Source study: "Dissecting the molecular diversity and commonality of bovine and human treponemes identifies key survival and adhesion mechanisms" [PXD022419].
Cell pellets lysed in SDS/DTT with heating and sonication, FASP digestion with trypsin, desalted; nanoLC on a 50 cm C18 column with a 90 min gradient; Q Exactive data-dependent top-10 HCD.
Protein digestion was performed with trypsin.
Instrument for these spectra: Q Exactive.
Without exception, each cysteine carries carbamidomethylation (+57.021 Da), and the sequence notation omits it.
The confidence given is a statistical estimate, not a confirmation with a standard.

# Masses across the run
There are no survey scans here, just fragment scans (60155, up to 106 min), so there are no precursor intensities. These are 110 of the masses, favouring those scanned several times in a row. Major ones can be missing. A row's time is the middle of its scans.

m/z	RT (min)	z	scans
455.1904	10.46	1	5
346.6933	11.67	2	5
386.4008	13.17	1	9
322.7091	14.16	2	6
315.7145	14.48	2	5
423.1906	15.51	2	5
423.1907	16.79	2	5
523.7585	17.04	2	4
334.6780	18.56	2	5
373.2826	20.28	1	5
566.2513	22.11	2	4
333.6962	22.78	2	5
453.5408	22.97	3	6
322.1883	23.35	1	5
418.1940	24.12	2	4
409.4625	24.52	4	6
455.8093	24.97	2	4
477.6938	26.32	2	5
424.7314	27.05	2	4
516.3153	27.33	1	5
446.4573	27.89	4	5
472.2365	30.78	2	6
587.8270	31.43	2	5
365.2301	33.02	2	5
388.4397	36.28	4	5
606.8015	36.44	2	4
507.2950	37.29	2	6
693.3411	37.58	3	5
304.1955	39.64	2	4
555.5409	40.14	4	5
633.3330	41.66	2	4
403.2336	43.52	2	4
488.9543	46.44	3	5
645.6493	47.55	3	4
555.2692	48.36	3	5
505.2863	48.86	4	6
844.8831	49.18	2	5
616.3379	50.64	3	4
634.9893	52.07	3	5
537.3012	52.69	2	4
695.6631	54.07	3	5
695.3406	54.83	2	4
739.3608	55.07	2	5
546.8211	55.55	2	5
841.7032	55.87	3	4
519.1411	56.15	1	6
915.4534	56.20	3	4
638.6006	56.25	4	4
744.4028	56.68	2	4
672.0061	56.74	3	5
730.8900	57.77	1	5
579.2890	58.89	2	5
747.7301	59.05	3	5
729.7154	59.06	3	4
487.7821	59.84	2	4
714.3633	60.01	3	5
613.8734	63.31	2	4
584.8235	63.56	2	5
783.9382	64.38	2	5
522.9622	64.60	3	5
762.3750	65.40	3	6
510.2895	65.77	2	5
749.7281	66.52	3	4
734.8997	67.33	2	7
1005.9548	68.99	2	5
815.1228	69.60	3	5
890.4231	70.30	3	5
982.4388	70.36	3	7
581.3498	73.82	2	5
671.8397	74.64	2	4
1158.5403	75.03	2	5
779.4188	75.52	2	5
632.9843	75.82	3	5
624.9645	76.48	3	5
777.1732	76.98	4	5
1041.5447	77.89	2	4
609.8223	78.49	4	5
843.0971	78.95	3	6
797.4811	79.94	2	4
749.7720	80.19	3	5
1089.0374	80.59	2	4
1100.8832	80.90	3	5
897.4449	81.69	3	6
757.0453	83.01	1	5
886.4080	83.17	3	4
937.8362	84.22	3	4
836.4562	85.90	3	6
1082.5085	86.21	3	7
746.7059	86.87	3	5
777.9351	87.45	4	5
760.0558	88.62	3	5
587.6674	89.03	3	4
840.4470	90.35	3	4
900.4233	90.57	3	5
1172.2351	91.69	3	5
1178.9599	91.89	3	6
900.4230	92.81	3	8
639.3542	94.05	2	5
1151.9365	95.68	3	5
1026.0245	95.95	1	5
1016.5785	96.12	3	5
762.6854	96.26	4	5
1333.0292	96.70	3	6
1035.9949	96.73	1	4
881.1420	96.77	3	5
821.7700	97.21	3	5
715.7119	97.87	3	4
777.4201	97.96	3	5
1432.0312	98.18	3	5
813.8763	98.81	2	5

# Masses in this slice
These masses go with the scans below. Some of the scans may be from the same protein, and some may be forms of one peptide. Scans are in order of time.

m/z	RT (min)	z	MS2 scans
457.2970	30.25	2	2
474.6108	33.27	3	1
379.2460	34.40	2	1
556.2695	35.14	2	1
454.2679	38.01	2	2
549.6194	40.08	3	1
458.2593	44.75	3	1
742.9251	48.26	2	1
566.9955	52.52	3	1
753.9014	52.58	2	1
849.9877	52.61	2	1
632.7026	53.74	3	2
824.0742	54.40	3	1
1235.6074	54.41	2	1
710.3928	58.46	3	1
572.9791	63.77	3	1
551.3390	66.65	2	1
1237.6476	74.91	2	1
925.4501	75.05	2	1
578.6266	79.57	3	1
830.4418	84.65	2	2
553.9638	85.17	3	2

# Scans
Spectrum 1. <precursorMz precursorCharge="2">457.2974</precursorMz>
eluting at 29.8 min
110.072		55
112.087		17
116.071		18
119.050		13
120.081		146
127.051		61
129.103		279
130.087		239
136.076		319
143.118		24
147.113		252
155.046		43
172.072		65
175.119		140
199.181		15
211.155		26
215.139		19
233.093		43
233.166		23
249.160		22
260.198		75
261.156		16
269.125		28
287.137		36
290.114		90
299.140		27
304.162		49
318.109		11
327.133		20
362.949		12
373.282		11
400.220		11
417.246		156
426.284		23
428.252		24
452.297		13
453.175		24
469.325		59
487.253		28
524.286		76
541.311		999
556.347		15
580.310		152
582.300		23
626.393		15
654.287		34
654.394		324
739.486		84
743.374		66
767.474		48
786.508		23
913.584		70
Possible peptides: {"RVVADIIK": "95%"}
Ion assignments: 112.087 (Imm-R-NH3), 129.103 (y1-H2O), 130.087 (y1-NH3), 147.113 (y1), 260.198 (y2), 373.282 (y3), 426.284 (b4), 524.286 (b5-NH3), 541.311 (b5), 654.394 (b6), 739.486 (a7), 767.474 (b7), 913.584 (prec)

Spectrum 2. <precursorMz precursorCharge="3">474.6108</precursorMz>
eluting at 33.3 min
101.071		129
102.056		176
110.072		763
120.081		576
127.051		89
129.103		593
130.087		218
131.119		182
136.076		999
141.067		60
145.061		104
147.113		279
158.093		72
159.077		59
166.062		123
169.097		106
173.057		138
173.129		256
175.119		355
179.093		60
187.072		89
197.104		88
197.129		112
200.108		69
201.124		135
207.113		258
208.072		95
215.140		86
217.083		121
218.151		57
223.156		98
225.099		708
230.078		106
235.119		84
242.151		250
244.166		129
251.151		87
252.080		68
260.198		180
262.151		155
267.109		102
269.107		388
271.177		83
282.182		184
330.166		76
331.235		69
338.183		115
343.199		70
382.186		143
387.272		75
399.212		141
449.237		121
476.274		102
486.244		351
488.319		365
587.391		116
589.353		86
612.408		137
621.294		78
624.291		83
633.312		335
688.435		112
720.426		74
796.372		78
Possible peptides: {"KPHEEITVTVLR": "99%"}
Ion assignments: 102.056 (Imm-E), 110.072 (Imm-H), 158.093 (y1-NH3), 175.119 (y1), 271.177 (y2-NH3), 387.272 (y3), 488.319 (y4), 587.391 (y5), 621.294 (b5), 688.435 (y6)
Probable co-eluting peptide: MHLNQYFSHSR/3 at m/z 473.89, with 262.151 (y2), 269.107 (b2), 399.212 (y3), 486.244 (y4), 624.291 (b5), 633.312 (y5), 796.372 (y6)

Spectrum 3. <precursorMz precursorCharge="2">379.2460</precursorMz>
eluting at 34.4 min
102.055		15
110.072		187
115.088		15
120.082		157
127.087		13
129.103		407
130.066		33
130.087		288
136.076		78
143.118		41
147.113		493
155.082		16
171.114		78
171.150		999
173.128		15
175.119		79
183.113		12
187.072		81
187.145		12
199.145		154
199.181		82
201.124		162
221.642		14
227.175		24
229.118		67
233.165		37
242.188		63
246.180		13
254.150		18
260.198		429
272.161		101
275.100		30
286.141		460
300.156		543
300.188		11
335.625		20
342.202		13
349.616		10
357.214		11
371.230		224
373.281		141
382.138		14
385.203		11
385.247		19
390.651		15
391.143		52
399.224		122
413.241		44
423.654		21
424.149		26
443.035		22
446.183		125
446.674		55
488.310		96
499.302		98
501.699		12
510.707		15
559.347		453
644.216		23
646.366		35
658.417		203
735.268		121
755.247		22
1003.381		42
Relative to scan 1, the neutral mass is about 156.10 Da lighter. Recurring here: that scan's y1, y2 and y3.
Possible peptides: {"VVADIIK": "95%"}
Ion assignments: 129.103 (y1-H2O), 130.087 (y1-NH3), 143.118 (internal VA-CO), 147.113 (y1), 171.114 (internal VA), 171.150 (a2), 187.072 (internal AD), 199.145 (b2), 199.181 (internal II-CO), 201.124 (internal DI-CO), 227.175 (internal II), 229.118 (internal DI), 242.188 (a3), 260.198 (y2), 286.141 (internal VAD), 300.156 (internal ADI), 342.202 (internal DII), 373.281 (y3), 399.224 (internal VADI), 413.241 (internal ADII), 488.310 (y4), 559.347 (y5), 658.417 (y6)

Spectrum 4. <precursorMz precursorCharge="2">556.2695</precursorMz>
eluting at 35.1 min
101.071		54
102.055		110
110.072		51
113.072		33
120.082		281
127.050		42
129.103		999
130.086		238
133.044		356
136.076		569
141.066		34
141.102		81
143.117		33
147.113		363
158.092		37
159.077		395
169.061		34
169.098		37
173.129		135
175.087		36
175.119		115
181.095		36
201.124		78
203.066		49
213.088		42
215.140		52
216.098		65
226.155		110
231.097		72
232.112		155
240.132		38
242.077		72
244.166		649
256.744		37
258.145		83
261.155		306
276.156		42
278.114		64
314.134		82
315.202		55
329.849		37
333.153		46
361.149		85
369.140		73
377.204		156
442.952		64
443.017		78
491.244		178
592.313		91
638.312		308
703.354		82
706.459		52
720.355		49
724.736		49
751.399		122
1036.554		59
Possible peptides: {"TGSDLFNTEK": "99%"}
Ion assignments: 102.055 (Imm-E), 120.082 (Imm-F), 129.103 (y1-H2O), 130.086 (y1-NH3), 141.066 (b2-H2O), 147.113 (y1), 159.077 (b2), 258.145 (y2-H2O), 276.156 (y2), 377.204 (y3), 491.244 (y4), 638.312 (y5), 751.399 (y6)

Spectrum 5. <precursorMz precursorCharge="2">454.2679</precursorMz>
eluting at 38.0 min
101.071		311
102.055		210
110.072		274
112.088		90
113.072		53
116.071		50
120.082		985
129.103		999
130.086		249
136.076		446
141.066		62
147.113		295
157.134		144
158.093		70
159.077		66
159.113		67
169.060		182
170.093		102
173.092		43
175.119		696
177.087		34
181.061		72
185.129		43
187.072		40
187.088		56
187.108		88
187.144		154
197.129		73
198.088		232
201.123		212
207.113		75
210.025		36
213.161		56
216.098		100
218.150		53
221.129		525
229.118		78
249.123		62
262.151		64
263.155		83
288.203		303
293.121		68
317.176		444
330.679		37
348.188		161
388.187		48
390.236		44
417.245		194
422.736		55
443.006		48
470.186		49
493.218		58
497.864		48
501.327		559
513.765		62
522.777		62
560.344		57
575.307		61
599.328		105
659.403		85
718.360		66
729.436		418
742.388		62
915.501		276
Possible peptides: {"TFVLVNSK": "98%"}
Ion assignments: 120.082 (Imm-F), 129.103 (y1-H2O), 130.086 (y1-NH3), 147.113 (y1), 221.129 (a2), 249.123 (b2), 348.188 (b3), 560.344 (b5), 659.403 (y6)

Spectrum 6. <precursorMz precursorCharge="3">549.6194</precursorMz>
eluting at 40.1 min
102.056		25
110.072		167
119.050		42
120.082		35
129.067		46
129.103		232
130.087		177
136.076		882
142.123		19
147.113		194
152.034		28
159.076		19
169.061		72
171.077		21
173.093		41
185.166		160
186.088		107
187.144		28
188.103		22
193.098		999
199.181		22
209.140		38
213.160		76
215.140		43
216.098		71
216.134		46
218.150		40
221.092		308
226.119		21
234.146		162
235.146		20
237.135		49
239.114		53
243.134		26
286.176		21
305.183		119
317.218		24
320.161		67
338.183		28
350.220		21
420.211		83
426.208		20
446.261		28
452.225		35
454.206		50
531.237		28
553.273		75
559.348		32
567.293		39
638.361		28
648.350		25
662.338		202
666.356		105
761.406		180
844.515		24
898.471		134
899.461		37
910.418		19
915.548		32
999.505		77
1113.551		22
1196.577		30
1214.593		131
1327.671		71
Possible peptides: {"GYVLTNTHVIEDASK": "99%"}
Ion assignments: 102.056 (Imm-E), 110.072 (Imm-H), 129.103 (y1-H2O), 130.087 (y1-NH3), 136.076 (Imm-Y), 147.113 (y1), 159.076 (internal AS), 185.166 (internal VL-CO), 187.144 (internal LT-CO), 188.103 (internal TN-CO), 193.098 (a2), 209.140 (internal HV-CO), 213.160 (internal VL), 215.140 (internal LT), 216.098 (internal TN), 216.134 (y2-H2O), 221.092 (b2), 234.146 (y2), 237.135 (internal HV), 239.114 (internal TH), 243.134 (internal IE), 305.183 (y3), 320.161 (b3), 338.183 (internal THV), 350.220 (internal HVI), 420.211 (y4), 452.225 (internal NTHV), 454.206 (internal TNTH), 531.237 (y5-H2O), 662.338 (y6), 761.406 (y7), 898.471 (y8), 999.505 (y9), 1113.551 (y10), 1196.577 (y11-H2O), 1214.593 (y11), 1327.671 (y12)

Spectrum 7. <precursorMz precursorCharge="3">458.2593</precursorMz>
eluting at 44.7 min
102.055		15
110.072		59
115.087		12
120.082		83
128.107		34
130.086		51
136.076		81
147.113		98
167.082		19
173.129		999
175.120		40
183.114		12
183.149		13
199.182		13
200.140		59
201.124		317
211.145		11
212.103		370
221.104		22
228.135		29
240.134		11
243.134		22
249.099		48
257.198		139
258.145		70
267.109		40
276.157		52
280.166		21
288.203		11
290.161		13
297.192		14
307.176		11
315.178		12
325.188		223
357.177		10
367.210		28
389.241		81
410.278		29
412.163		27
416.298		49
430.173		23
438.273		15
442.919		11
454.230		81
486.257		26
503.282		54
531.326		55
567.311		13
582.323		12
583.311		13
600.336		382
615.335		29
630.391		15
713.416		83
Possible peptides: {"EHYLSLVDKLR": "90%"}
Ion assignments: 102.055 (a1), 110.072 (Imm-H), 136.076 (Imm-Y), 175.120 (y1), 200.140 (y3-NH3++), 249.099 (b2-H2O), 267.109 (b2), 288.203 (y2), 412.163 (b3-H2O), 416.298 (y3), 430.173 (b3), 531.326 (y4), 630.391 (y5)
Probable co-eluting peptide: SLLPNIEK/2 at m/z 457.27, with 147.113 (y1), 201.124 (b2), 276.157 (y2), 389.241 (y3), 503.282 (y4), 600.336 (y5), 713.416 (y6)

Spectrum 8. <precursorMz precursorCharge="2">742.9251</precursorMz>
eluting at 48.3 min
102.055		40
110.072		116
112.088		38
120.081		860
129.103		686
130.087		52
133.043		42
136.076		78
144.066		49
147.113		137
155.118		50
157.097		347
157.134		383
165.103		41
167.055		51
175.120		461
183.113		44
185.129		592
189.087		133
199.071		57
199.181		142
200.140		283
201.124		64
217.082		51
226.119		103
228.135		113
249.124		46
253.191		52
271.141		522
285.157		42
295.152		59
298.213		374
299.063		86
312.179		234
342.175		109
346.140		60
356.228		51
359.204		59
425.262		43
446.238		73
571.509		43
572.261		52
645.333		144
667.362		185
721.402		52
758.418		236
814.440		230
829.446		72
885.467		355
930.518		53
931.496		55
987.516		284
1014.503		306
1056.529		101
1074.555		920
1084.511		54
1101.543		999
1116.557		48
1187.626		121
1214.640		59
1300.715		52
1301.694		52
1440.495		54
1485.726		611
Possible peptides: {"AILISGTALAQSPSR": "99%"}
Ion assignments: 112.088 (Imm-R-NH3), 157.134 (a2), 175.120 (y1), 185.129 (b2), 298.213 (b3), 342.175 (y3-NH3), 359.204 (y3), 446.238 (y4), 645.333 (y6), 758.418 (y7), 829.446 (y8), 987.516 (y10), 1056.529 (y11-H2O), 1074.555 (y11), 1187.626 (y12), 1300.715 (y13)
Probable co-eluting peptide: GVNLSEAFNQIHR/2 at m/z 742.89, with 157.097 (b2), 271.141 (b3), 312.179 (y2), 425.262 (y3), 667.362 (y5), 885.467 (y7), 1101.543 (y9)

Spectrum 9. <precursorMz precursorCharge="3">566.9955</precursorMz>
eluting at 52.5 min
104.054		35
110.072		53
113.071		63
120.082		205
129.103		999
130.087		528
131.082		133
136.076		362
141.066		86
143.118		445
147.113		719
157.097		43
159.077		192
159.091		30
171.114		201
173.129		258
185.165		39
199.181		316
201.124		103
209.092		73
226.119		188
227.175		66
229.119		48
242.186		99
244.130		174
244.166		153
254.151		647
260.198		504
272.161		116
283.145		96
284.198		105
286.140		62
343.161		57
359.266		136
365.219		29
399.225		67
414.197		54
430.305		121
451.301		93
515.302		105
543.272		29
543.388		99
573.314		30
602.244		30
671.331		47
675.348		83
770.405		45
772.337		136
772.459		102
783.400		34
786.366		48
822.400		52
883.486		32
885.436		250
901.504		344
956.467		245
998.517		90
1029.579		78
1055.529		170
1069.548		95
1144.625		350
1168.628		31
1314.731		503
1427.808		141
Possible peptides: {"ASIIGIDKENDLAVLK": "99%"}
Ion assignments: 129.103 (y1-H2O), 130.087 (y1-NH3), 131.082 (a2), 141.066 (b2-H2O), 143.118 (internal IG-CO), 147.113 (y1), 159.077 (b2), 171.114 (internal IG), 173.129 (internal SI-CO), 199.181 (internal II-CO), 201.124 (internal SI), 227.175 (internal II), 229.119 (internal ID), 242.186 (y2-H2O), 244.130 (internal DK), 244.166 (a3), 254.151 (b3-H2O), 260.198 (y2), 272.161 (b3), 284.198 (internal IIG), 286.140 (internal GID), 343.161 (internal NDL), 359.266 (y3), 399.225 (internal IGID), 414.197 (internal NDLA), 430.305 (y4), 515.302 (y9++), 543.388 (y5), 772.459 (y7), 883.486 (y8-H2O), 901.504 (y8), 1144.625 (y10), 1314.731 (y12), 1427.808 (y13)

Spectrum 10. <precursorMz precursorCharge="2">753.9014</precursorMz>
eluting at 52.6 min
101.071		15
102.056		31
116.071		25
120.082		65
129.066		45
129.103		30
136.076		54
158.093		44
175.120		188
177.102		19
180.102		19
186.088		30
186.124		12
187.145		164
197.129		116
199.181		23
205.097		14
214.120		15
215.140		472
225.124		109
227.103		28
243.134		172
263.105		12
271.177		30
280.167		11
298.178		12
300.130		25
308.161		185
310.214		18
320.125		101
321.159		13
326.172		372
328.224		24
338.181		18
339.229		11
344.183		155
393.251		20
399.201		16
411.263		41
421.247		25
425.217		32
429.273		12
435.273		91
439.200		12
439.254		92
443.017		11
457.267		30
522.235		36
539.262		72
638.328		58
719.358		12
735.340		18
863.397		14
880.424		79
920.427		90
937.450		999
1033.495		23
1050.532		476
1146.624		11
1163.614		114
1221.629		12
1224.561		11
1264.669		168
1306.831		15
Possible peptides: {"EITLLGQNVNSYR": "99%"}
Ion assignments: 101.071 (Imm-Q), 102.056 (a1), 136.076 (Imm-Y), 158.093 (y1-NH3), 175.120 (y1), 186.088 (internal GQ), 186.124 (internal NV-CO), 214.120 (internal NV), 215.140 (a2), 225.124 (b2-H2O), 243.134 (b2), 300.130 (internal GQN), 310.214 (internal ITL-H2O), 321.159 (y2-NH3), 326.172 (b3-H2O), 328.224 (internal ITL), 338.181 (y2), 344.183 (b3), 399.201 (internal GQNV), 425.217 (y3), 429.273 (a4), 439.254 (b4-H2O), 457.267 (b4), 522.235 (y4-NH3), 539.262 (y4), 638.328 (y5), 735.340 (y6-NH3), 863.397 (y7-NH3), 880.424 (y7), 920.427 (y8-NH3), 937.450 (y8), 1050.532 (y9), 1163.614 (y10), 1264.669 (y11)

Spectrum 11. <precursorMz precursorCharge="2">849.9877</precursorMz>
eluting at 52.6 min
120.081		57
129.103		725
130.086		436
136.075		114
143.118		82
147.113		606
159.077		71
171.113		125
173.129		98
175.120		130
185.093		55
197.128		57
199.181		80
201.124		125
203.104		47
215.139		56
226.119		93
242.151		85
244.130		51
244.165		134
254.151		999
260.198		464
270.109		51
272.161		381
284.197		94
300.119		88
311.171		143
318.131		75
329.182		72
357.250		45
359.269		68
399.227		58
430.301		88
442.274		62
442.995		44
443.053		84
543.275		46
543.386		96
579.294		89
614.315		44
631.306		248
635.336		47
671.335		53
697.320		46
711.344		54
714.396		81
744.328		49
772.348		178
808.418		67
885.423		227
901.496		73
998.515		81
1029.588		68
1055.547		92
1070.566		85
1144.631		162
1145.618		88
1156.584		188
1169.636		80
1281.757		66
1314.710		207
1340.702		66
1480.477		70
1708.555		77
The same neutral mass as scan 9, in a different charge state and at about the same time. The peaks in common include that scan's y1, y2, y3, y4, y5, y8, y10 and y12.
Possible peptides: {"ASIIGIDKENDLAVLK": "99%"}
Ion assignments: 129.103 (y1-H2O), 130.086 (y1-NH3), 143.118 (internal IG-CO), 147.113 (y1), 159.077 (b2), 171.113 (internal IG), 173.129 (internal SI-CO), 201.124 (internal SI), 244.130 (internal DK), 244.165 (a3), 254.151 (b3-H2O), 260.198 (y2), 272.161 (b3), 284.197 (internal IIG), 359.269 (y3), 430.301 (y4), 442.274 (b5), 543.386 (y5), 635.336 (b12++), 714.396 (y13++), 901.496 (y8), 1029.588 (y9), 1144.631 (y10), 1156.584 (b11), 1314.710 (y12), 1340.702 (b13)

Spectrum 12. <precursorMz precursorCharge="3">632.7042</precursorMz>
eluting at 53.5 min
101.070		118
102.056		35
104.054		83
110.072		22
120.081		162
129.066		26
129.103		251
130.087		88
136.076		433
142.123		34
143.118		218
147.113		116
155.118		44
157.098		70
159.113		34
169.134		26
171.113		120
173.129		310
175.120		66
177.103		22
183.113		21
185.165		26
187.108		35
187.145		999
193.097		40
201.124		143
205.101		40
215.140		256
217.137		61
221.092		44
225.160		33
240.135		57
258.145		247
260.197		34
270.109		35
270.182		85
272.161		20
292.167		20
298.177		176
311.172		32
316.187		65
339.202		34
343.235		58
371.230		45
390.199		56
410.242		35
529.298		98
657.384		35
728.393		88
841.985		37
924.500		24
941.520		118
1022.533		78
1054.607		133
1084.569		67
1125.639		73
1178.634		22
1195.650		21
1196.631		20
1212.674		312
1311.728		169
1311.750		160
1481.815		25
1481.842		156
Possible peptides: {"TLTVGIVSALGRPIQNEK": "99%"}
Ion assignments: 101.070 (Imm-Q), 102.056 (Imm-E), 129.103 (y1-H2O), 130.087 (y1-NH3), 143.118 (internal GI-CO), 147.113 (y1), 157.098 (internal VG), 159.113 (internal VS-CO), 171.113 (internal GI), 173.129 (internal TV-CO), 183.113 (internal TV-H2O), 187.108 (internal VS), 187.145 (a2), 201.124 (internal TV), 215.140 (b2), 258.145 (y2-H2O), 270.182 (internal VGI), 272.161 (internal SAL), 298.177 (b3-H2O), 316.187 (b3), 339.202 (internal PIQ), 371.230 (internal LTVG), 390.199 (y3), 728.393 (y6), 924.500 (y8-NH3), 941.520 (y8), 1054.607 (y9), 1125.639 (y10), 1195.650 (y11-NH3), 1212.674 (y11), 1311.728 (y12), 1481.842 (y14)

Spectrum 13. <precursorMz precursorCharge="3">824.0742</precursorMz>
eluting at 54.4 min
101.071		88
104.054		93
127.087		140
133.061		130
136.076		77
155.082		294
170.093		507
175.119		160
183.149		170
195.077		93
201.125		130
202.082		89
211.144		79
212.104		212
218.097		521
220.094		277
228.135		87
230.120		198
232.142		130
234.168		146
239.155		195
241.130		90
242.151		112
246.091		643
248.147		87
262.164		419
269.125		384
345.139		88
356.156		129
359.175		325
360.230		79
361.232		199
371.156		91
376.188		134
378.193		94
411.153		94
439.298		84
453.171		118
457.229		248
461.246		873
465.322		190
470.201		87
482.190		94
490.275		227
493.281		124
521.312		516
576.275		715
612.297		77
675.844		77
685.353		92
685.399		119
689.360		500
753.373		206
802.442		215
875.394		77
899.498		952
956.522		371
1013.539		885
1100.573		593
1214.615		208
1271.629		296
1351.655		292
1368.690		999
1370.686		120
Possible peptides: {"NMIQTDTAINPGNSGGPLLDTQGR": "99%"}
Ion assignments: 101.071 (Imm-Q), 104.054 (Imm-M), 127.087 (internal PG-CO), 155.082 (internal PG), 175.119 (y1), 183.149 (internal PL-CO), 202.082 (internal NS), 211.144 (internal PL), 212.104 (internal NP), 218.097 (a2), 228.135 (internal IN), 232.142 (y2), 242.151 (internal IQ), 246.091 (b2), 269.125 (internal NPG), 345.139 (internal QTD), 356.156 (internal PGNS), 359.175 (b3), 461.246 (y4), 470.201 (internal PGNSGG), 576.275 (y5), 675.844 (y14-H2O++), 689.360 (y6), 802.442 (y7), 875.394 (b8), 899.498 (y8), 956.522 (y9), 1013.539 (y10), 1100.573 (y11), 1214.615 (y12), 1271.629 (y13), 1351.655 (y14-NH3), 1368.690 (y14)

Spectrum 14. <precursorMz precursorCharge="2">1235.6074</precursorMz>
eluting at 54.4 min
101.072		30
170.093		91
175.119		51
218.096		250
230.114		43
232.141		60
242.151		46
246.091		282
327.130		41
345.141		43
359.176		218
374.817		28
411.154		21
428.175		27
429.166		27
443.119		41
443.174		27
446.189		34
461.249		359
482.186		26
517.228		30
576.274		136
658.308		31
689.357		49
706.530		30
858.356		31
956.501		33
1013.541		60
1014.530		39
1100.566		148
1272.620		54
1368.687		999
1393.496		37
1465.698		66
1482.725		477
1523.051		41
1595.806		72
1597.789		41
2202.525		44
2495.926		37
Same neutral mass as scan 13, in a different charge state and at about the same time. Recurring here: scan 13's y2, y4, y5, y6, y9, y10, y11 and y14.
Possible peptides: {"NMIQTDTAINPGNSGGPLLDTQGR": "99%"}
Ion assignments: 101.072 (Imm-Q), 175.119 (y1), 218.096 (a2), 230.114 (internal QT), 232.141 (y2), 242.151 (internal IQ), 246.091 (b2), 327.130 (internal QTD-H2O), 345.141 (internal QTD), 359.176 (b3), 446.189 (internal QTDT), 461.249 (y4), 576.274 (y5), 689.357 (y6), 858.356 (b8-NH3), 956.501 (y9), 1013.541 (y10), 1100.566 (y11), 1368.687 (y14), 1465.698 (y15-NH3), 1482.725 (y15), 1595.806 (y16)

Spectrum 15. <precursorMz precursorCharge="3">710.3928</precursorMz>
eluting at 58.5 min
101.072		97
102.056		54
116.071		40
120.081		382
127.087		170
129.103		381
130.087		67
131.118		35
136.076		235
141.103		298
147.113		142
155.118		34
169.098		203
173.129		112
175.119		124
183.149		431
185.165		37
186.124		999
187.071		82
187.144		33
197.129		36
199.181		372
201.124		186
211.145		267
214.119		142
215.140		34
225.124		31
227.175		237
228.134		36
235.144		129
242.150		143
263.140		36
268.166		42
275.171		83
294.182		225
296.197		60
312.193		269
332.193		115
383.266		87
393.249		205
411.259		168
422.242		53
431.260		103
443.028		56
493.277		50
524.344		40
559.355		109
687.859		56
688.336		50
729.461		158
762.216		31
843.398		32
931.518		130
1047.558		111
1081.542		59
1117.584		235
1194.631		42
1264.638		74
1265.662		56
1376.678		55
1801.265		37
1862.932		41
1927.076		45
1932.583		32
Possible peptides: {"NVPLTVIQFGESDGLKVGQK": "99%"}
Ion assignments: 101.072 (Imm-Q), 102.056 (Imm-E), 120.081 (Imm-F), 129.103 (y1-H2O), 130.087 (y1-NH3), 147.113 (y1), 186.124 (a2), 214.119 (b2), 275.171 (y2), 294.182 (internal PLT-H2O), 312.193 (internal PLT), 332.193 (y3), 411.259 (internal VPLT), 431.260 (y4), 524.344 (internal PLTVI), 559.355 (y5), 687.859 (y13-H2O++), 729.461 (y7), 931.518 (y9), 1117.584 (y11)

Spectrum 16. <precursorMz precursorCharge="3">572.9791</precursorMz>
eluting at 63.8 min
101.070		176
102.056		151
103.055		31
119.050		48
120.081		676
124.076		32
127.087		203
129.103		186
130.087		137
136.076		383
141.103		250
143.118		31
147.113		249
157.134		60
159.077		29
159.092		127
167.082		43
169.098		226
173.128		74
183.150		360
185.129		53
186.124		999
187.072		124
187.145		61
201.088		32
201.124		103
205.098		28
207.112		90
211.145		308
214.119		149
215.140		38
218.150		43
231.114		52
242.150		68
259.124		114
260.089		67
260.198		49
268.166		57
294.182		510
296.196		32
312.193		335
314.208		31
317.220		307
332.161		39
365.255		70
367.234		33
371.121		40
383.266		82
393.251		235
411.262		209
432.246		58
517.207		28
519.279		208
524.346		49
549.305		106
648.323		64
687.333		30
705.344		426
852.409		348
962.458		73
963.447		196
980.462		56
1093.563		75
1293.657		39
Compared with scan 15, this peptide measures about 412.24 Da lighter. Shared peaks include that scan's b2 and y1. Shifted by that mass: that scan's y7 to 317.220 (y3 here), y9 to 519.279 (y5 here), y11 to 705.344 (y7 here).
Possible peptides: {"NVPLTVIQFGESDGLK": "99%"}
Ion assignments: 101.070 (Imm-Q), 102.056 (Imm-E), 120.081 (Imm-F), 129.103 (y1-H2O), 130.087 (y1-NH3), 147.113 (y1), 159.077 (internal GE-CO), 173.128 (internal TV-CO), 183.150 (internal PL-CO), 186.124 (a2), 187.072 (internal GE), 187.145 (internal LT-CO), 201.124 (internal TV), 205.098 (internal FG), 211.145 (internal PL), 214.119 (b2), 215.140 (internal LT), 242.150 (internal IQ), 260.089 (internal SDG), 260.198 (y2), 294.182 (internal PLT-H2O), 296.196 (internal LTV-H2O), 312.193 (internal PLT), 314.208 (internal LTV), 317.220 (y3), 411.262 (internal VPLT), 432.246 (y4), 519.279 (y5), 524.346 (internal PLTVI), 648.323 (y6), 687.333 (y7-H2O), 705.344 (y7), 852.409 (y8), 962.458 (y9-H2O), 963.447 (y9-NH3), 980.462 (y9), 1093.563 (y10), 1293.657 (y12)

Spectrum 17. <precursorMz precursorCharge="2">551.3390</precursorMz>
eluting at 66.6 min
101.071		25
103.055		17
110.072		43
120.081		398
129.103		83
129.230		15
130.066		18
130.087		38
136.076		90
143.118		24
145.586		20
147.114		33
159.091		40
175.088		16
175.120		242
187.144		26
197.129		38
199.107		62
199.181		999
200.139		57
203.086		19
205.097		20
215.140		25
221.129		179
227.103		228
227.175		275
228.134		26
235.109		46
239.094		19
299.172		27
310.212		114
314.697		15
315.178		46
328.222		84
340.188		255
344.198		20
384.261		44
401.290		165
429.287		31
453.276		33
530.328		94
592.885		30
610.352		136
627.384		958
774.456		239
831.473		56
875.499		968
Possible peptides: {"LITFPELLR": "99%"}
Ion assignments: 120.081 (Imm-F), 175.120 (y1), 187.144 (internal IT-CO), 197.129 (internal IT-H2O), 199.107 (internal PE-CO), 199.181 (a2), 215.140 (internal IT), 227.103 (internal PE), 227.175 (b2), 310.212 (b3-H2O), 328.222 (b3), 340.188 (internal PEL), 384.261 (y3-NH3), 401.290 (y3), 530.328 (y4), 610.352 (y5-NH3), 627.384 (y5), 774.456 (y6), 875.499 (y7)

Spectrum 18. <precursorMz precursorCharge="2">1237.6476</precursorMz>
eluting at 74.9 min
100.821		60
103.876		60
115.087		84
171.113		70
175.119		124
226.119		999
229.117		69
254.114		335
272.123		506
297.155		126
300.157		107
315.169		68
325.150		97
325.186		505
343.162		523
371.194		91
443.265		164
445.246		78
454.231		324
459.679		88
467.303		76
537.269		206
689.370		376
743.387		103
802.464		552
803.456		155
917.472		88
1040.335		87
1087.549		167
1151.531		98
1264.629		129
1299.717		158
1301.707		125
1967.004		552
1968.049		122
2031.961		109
Possible peptides: none found

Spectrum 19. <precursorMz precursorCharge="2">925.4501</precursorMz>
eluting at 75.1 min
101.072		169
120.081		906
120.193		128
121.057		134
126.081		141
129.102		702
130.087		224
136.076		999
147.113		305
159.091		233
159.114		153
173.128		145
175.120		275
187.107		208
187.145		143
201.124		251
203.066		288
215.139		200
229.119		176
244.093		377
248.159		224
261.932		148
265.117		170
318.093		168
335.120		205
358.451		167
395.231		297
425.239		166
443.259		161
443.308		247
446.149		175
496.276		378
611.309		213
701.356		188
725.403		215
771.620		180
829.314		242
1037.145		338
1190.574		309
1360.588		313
Possible peptides: {"VSDDQFGTYIIDTFTK": "90%"}
Ion assignments: 101.072 (Imm-Q), 120.081 (Imm-F), 129.102 (y1-H2O), 130.087 (y1-NH3), 136.076 (Imm-Y), 147.113 (y1), 159.114 (a2), 187.107 (b2), 248.159 (y2), 318.093 (internal SDD), 395.231 (y3), 446.149 (internal SDDQ), 496.276 (y4), 611.309 (y5)

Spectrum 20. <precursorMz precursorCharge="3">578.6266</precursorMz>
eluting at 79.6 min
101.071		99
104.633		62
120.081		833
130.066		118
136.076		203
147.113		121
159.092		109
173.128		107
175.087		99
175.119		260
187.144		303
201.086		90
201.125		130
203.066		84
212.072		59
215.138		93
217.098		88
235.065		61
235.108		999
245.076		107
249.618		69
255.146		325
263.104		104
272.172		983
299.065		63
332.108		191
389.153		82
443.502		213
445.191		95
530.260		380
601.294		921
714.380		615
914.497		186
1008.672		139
Possible peptides: {"DFSDELITVIAEEPR": "99%"}
Ion assignments: 120.081 (Imm-F), 173.128 (internal TV-CO), 175.119 (y1), 187.144 (internal IT-CO), 201.086 (internal AE), 201.125 (internal TV), 203.066 (internal SD), 215.138 (internal IT), 235.108 (a2), 245.076 (internal DE), 255.146 (y2-NH3), 263.104 (b2), 272.172 (y2), 332.108 (internal SDE), 445.191 (internal SDEL), 530.260 (y4), 601.294 (y5), 714.380 (y6), 914.497 (y8)

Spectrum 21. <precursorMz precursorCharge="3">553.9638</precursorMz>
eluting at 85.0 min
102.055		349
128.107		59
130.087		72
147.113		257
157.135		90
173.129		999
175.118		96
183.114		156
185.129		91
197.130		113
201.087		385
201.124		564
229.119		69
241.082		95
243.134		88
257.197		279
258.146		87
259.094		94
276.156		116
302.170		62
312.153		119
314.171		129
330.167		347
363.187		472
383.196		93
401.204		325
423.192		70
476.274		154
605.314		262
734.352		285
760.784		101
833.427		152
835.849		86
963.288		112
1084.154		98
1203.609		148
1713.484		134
Possible peptides: {"SLEAILAEVEELSEK": "99%"}
Ion assignments: 102.055 (Imm-E), 130.087 (y1-NH3), 147.113 (y1), 157.135 (internal AI-CO), 173.129 (a2), 183.114 (b2-H2O), 185.129 (internal AI), 201.087 (internal EA), 201.124 (b2), 229.119 (internal EV), 241.082 (internal EE-H2O), 243.134 (internal LE), 258.146 (y2-H2O), 259.094 (internal EE), 276.156 (y2), 302.170 (a3), 312.153 (b3-H2O), 314.171 (internal LEA), 330.167 (b3), 363.187 (y3), 383.196 (b4-H2O), 401.204 (b4), 476.274 (y4), 605.314 (y5), 734.352 (y6), 833.427 (y7)

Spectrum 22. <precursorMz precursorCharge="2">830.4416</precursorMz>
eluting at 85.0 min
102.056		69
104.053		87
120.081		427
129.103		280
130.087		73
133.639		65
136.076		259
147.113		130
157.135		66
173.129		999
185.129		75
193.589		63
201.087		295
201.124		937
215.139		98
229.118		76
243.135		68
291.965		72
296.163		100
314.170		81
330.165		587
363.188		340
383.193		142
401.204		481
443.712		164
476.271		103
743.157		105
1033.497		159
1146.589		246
The same neutral mass as scan 21, in a different charge state and at about the same time. Shared peaks include that scan's b2, b3, b4, y1, y3 and y4.
Possible peptides: {"SLEAILAEVEELSEK": "99%"}
Ion assignments: 102.056 (Imm-E), 129.103 (y1-H2O), 130.087 (y1-NH3), 147.113 (y1), 157.135 (internal AI-CO), 173.129 (a2), 185.129 (internal AI), 201.087 (internal EA), 201.124 (b2), 215.139 (internal LE-CO), 229.118 (internal EV), 243.135 (internal LE), 296.163 (internal LEA-H2O), 314.170 (internal LEA), 330.165 (b3), 363.188 (y3), 383.193 (b4-H2O), 401.204 (b4), 476.271 (y4), 1033.497 (y9), 1146.589 (y10)

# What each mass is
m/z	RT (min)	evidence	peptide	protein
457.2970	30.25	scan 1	RVVADIIK	Trypsin (A0A0B7GW20)
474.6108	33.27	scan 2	KPHEEITVTVLR	Trypsin (A0A0B7GW20)
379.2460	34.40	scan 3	VVADIIK	Trypsin (A0A0B7GW20)
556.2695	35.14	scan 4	TGSDLFNTEK	PEGA domain-containing protein (A0A0B7GY98)
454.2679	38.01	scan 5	TFVLVNSK	PEGA domain-containing protein (A0A0B7GY98)
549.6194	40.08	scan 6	GYVLTNTHVIEDASK	Trypsin (A0A0B7GW20)
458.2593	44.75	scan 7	EHYLSLVDKLR	miaB
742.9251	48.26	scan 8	AILISGTALAQSPSR	iolC
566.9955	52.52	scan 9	ASIIGIDKENDLAVLK	Trypsin (A0A0B7GW20)
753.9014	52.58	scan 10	EITLLGQNVNSYR	miaB
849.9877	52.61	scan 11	ASIIGIDKENDLAVLK	Trypsin (A0A0B7GW20)
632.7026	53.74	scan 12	TLTVGIVSALGRPIQNEK	Trypsin (A0A0B7GW20)
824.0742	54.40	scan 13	NMIQTDTAINPGNSGGPLLDTQGR	Trypsin (A0A0B7GW20)
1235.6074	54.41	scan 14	NMIQTDTAINPGNSGGPLLDTQGR	Trypsin (A0A0B7GW20)
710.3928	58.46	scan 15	NVPLTVIQFGESDGLKVGQK	Trypsin (A0A0B7GW20)
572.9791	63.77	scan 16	NVPLTVIQFGESDGLK	Trypsin (A0A0B7GW20)
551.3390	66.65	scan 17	LITFPELLR	miaB
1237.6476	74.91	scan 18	no label	-
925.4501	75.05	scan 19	VSDDQFGTYIIDTFTK	iolC
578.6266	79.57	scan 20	DFSDELITVIAEEPR	miaB
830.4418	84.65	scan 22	SLEAILAEVEELSEK	miaB
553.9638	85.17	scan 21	SLEAILAEVEELSEK	miaB

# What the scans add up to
- Scans 1, 2, 3, 6, 9, 11, 12, 13, 14, 15 and 16: 9 peptides of Trypsin (FUT82_10710, A0A0B7GW20, Treponema phagedenis). These scans cover residues 122-136, 149-164, 170-189, 202-219, 225-248, 277-284 and 379-390 of its 406 residues.
- Scans 4 and 5: 2 peptides of PEGA domain-containing protein (TPHV1_20153, A0A0B7GY98, Treponema phagedenis). These scans cover residues 167-176 and 367-374 of its 529 residues.
- Scans 7, 10, 17, 20, 21 and 22: 5 peptides of tRNA-2-methylthio-N(6)-dimethylallyladenosine synthase (miaB, A0A0B7GV77, Treponema phagedenis). These scans cover residues 182-196, 200-212, 220-228, 252-266 and 293-303 of its 455 residues.
- Scans 8 and 19: 2 peptides of 5-dehydro-2-deoxygluconokinase (iolC, A0AAE6ISK2, Treponema phagedenis). These scans cover residues 66-81 and 140-154 of its 337 residues.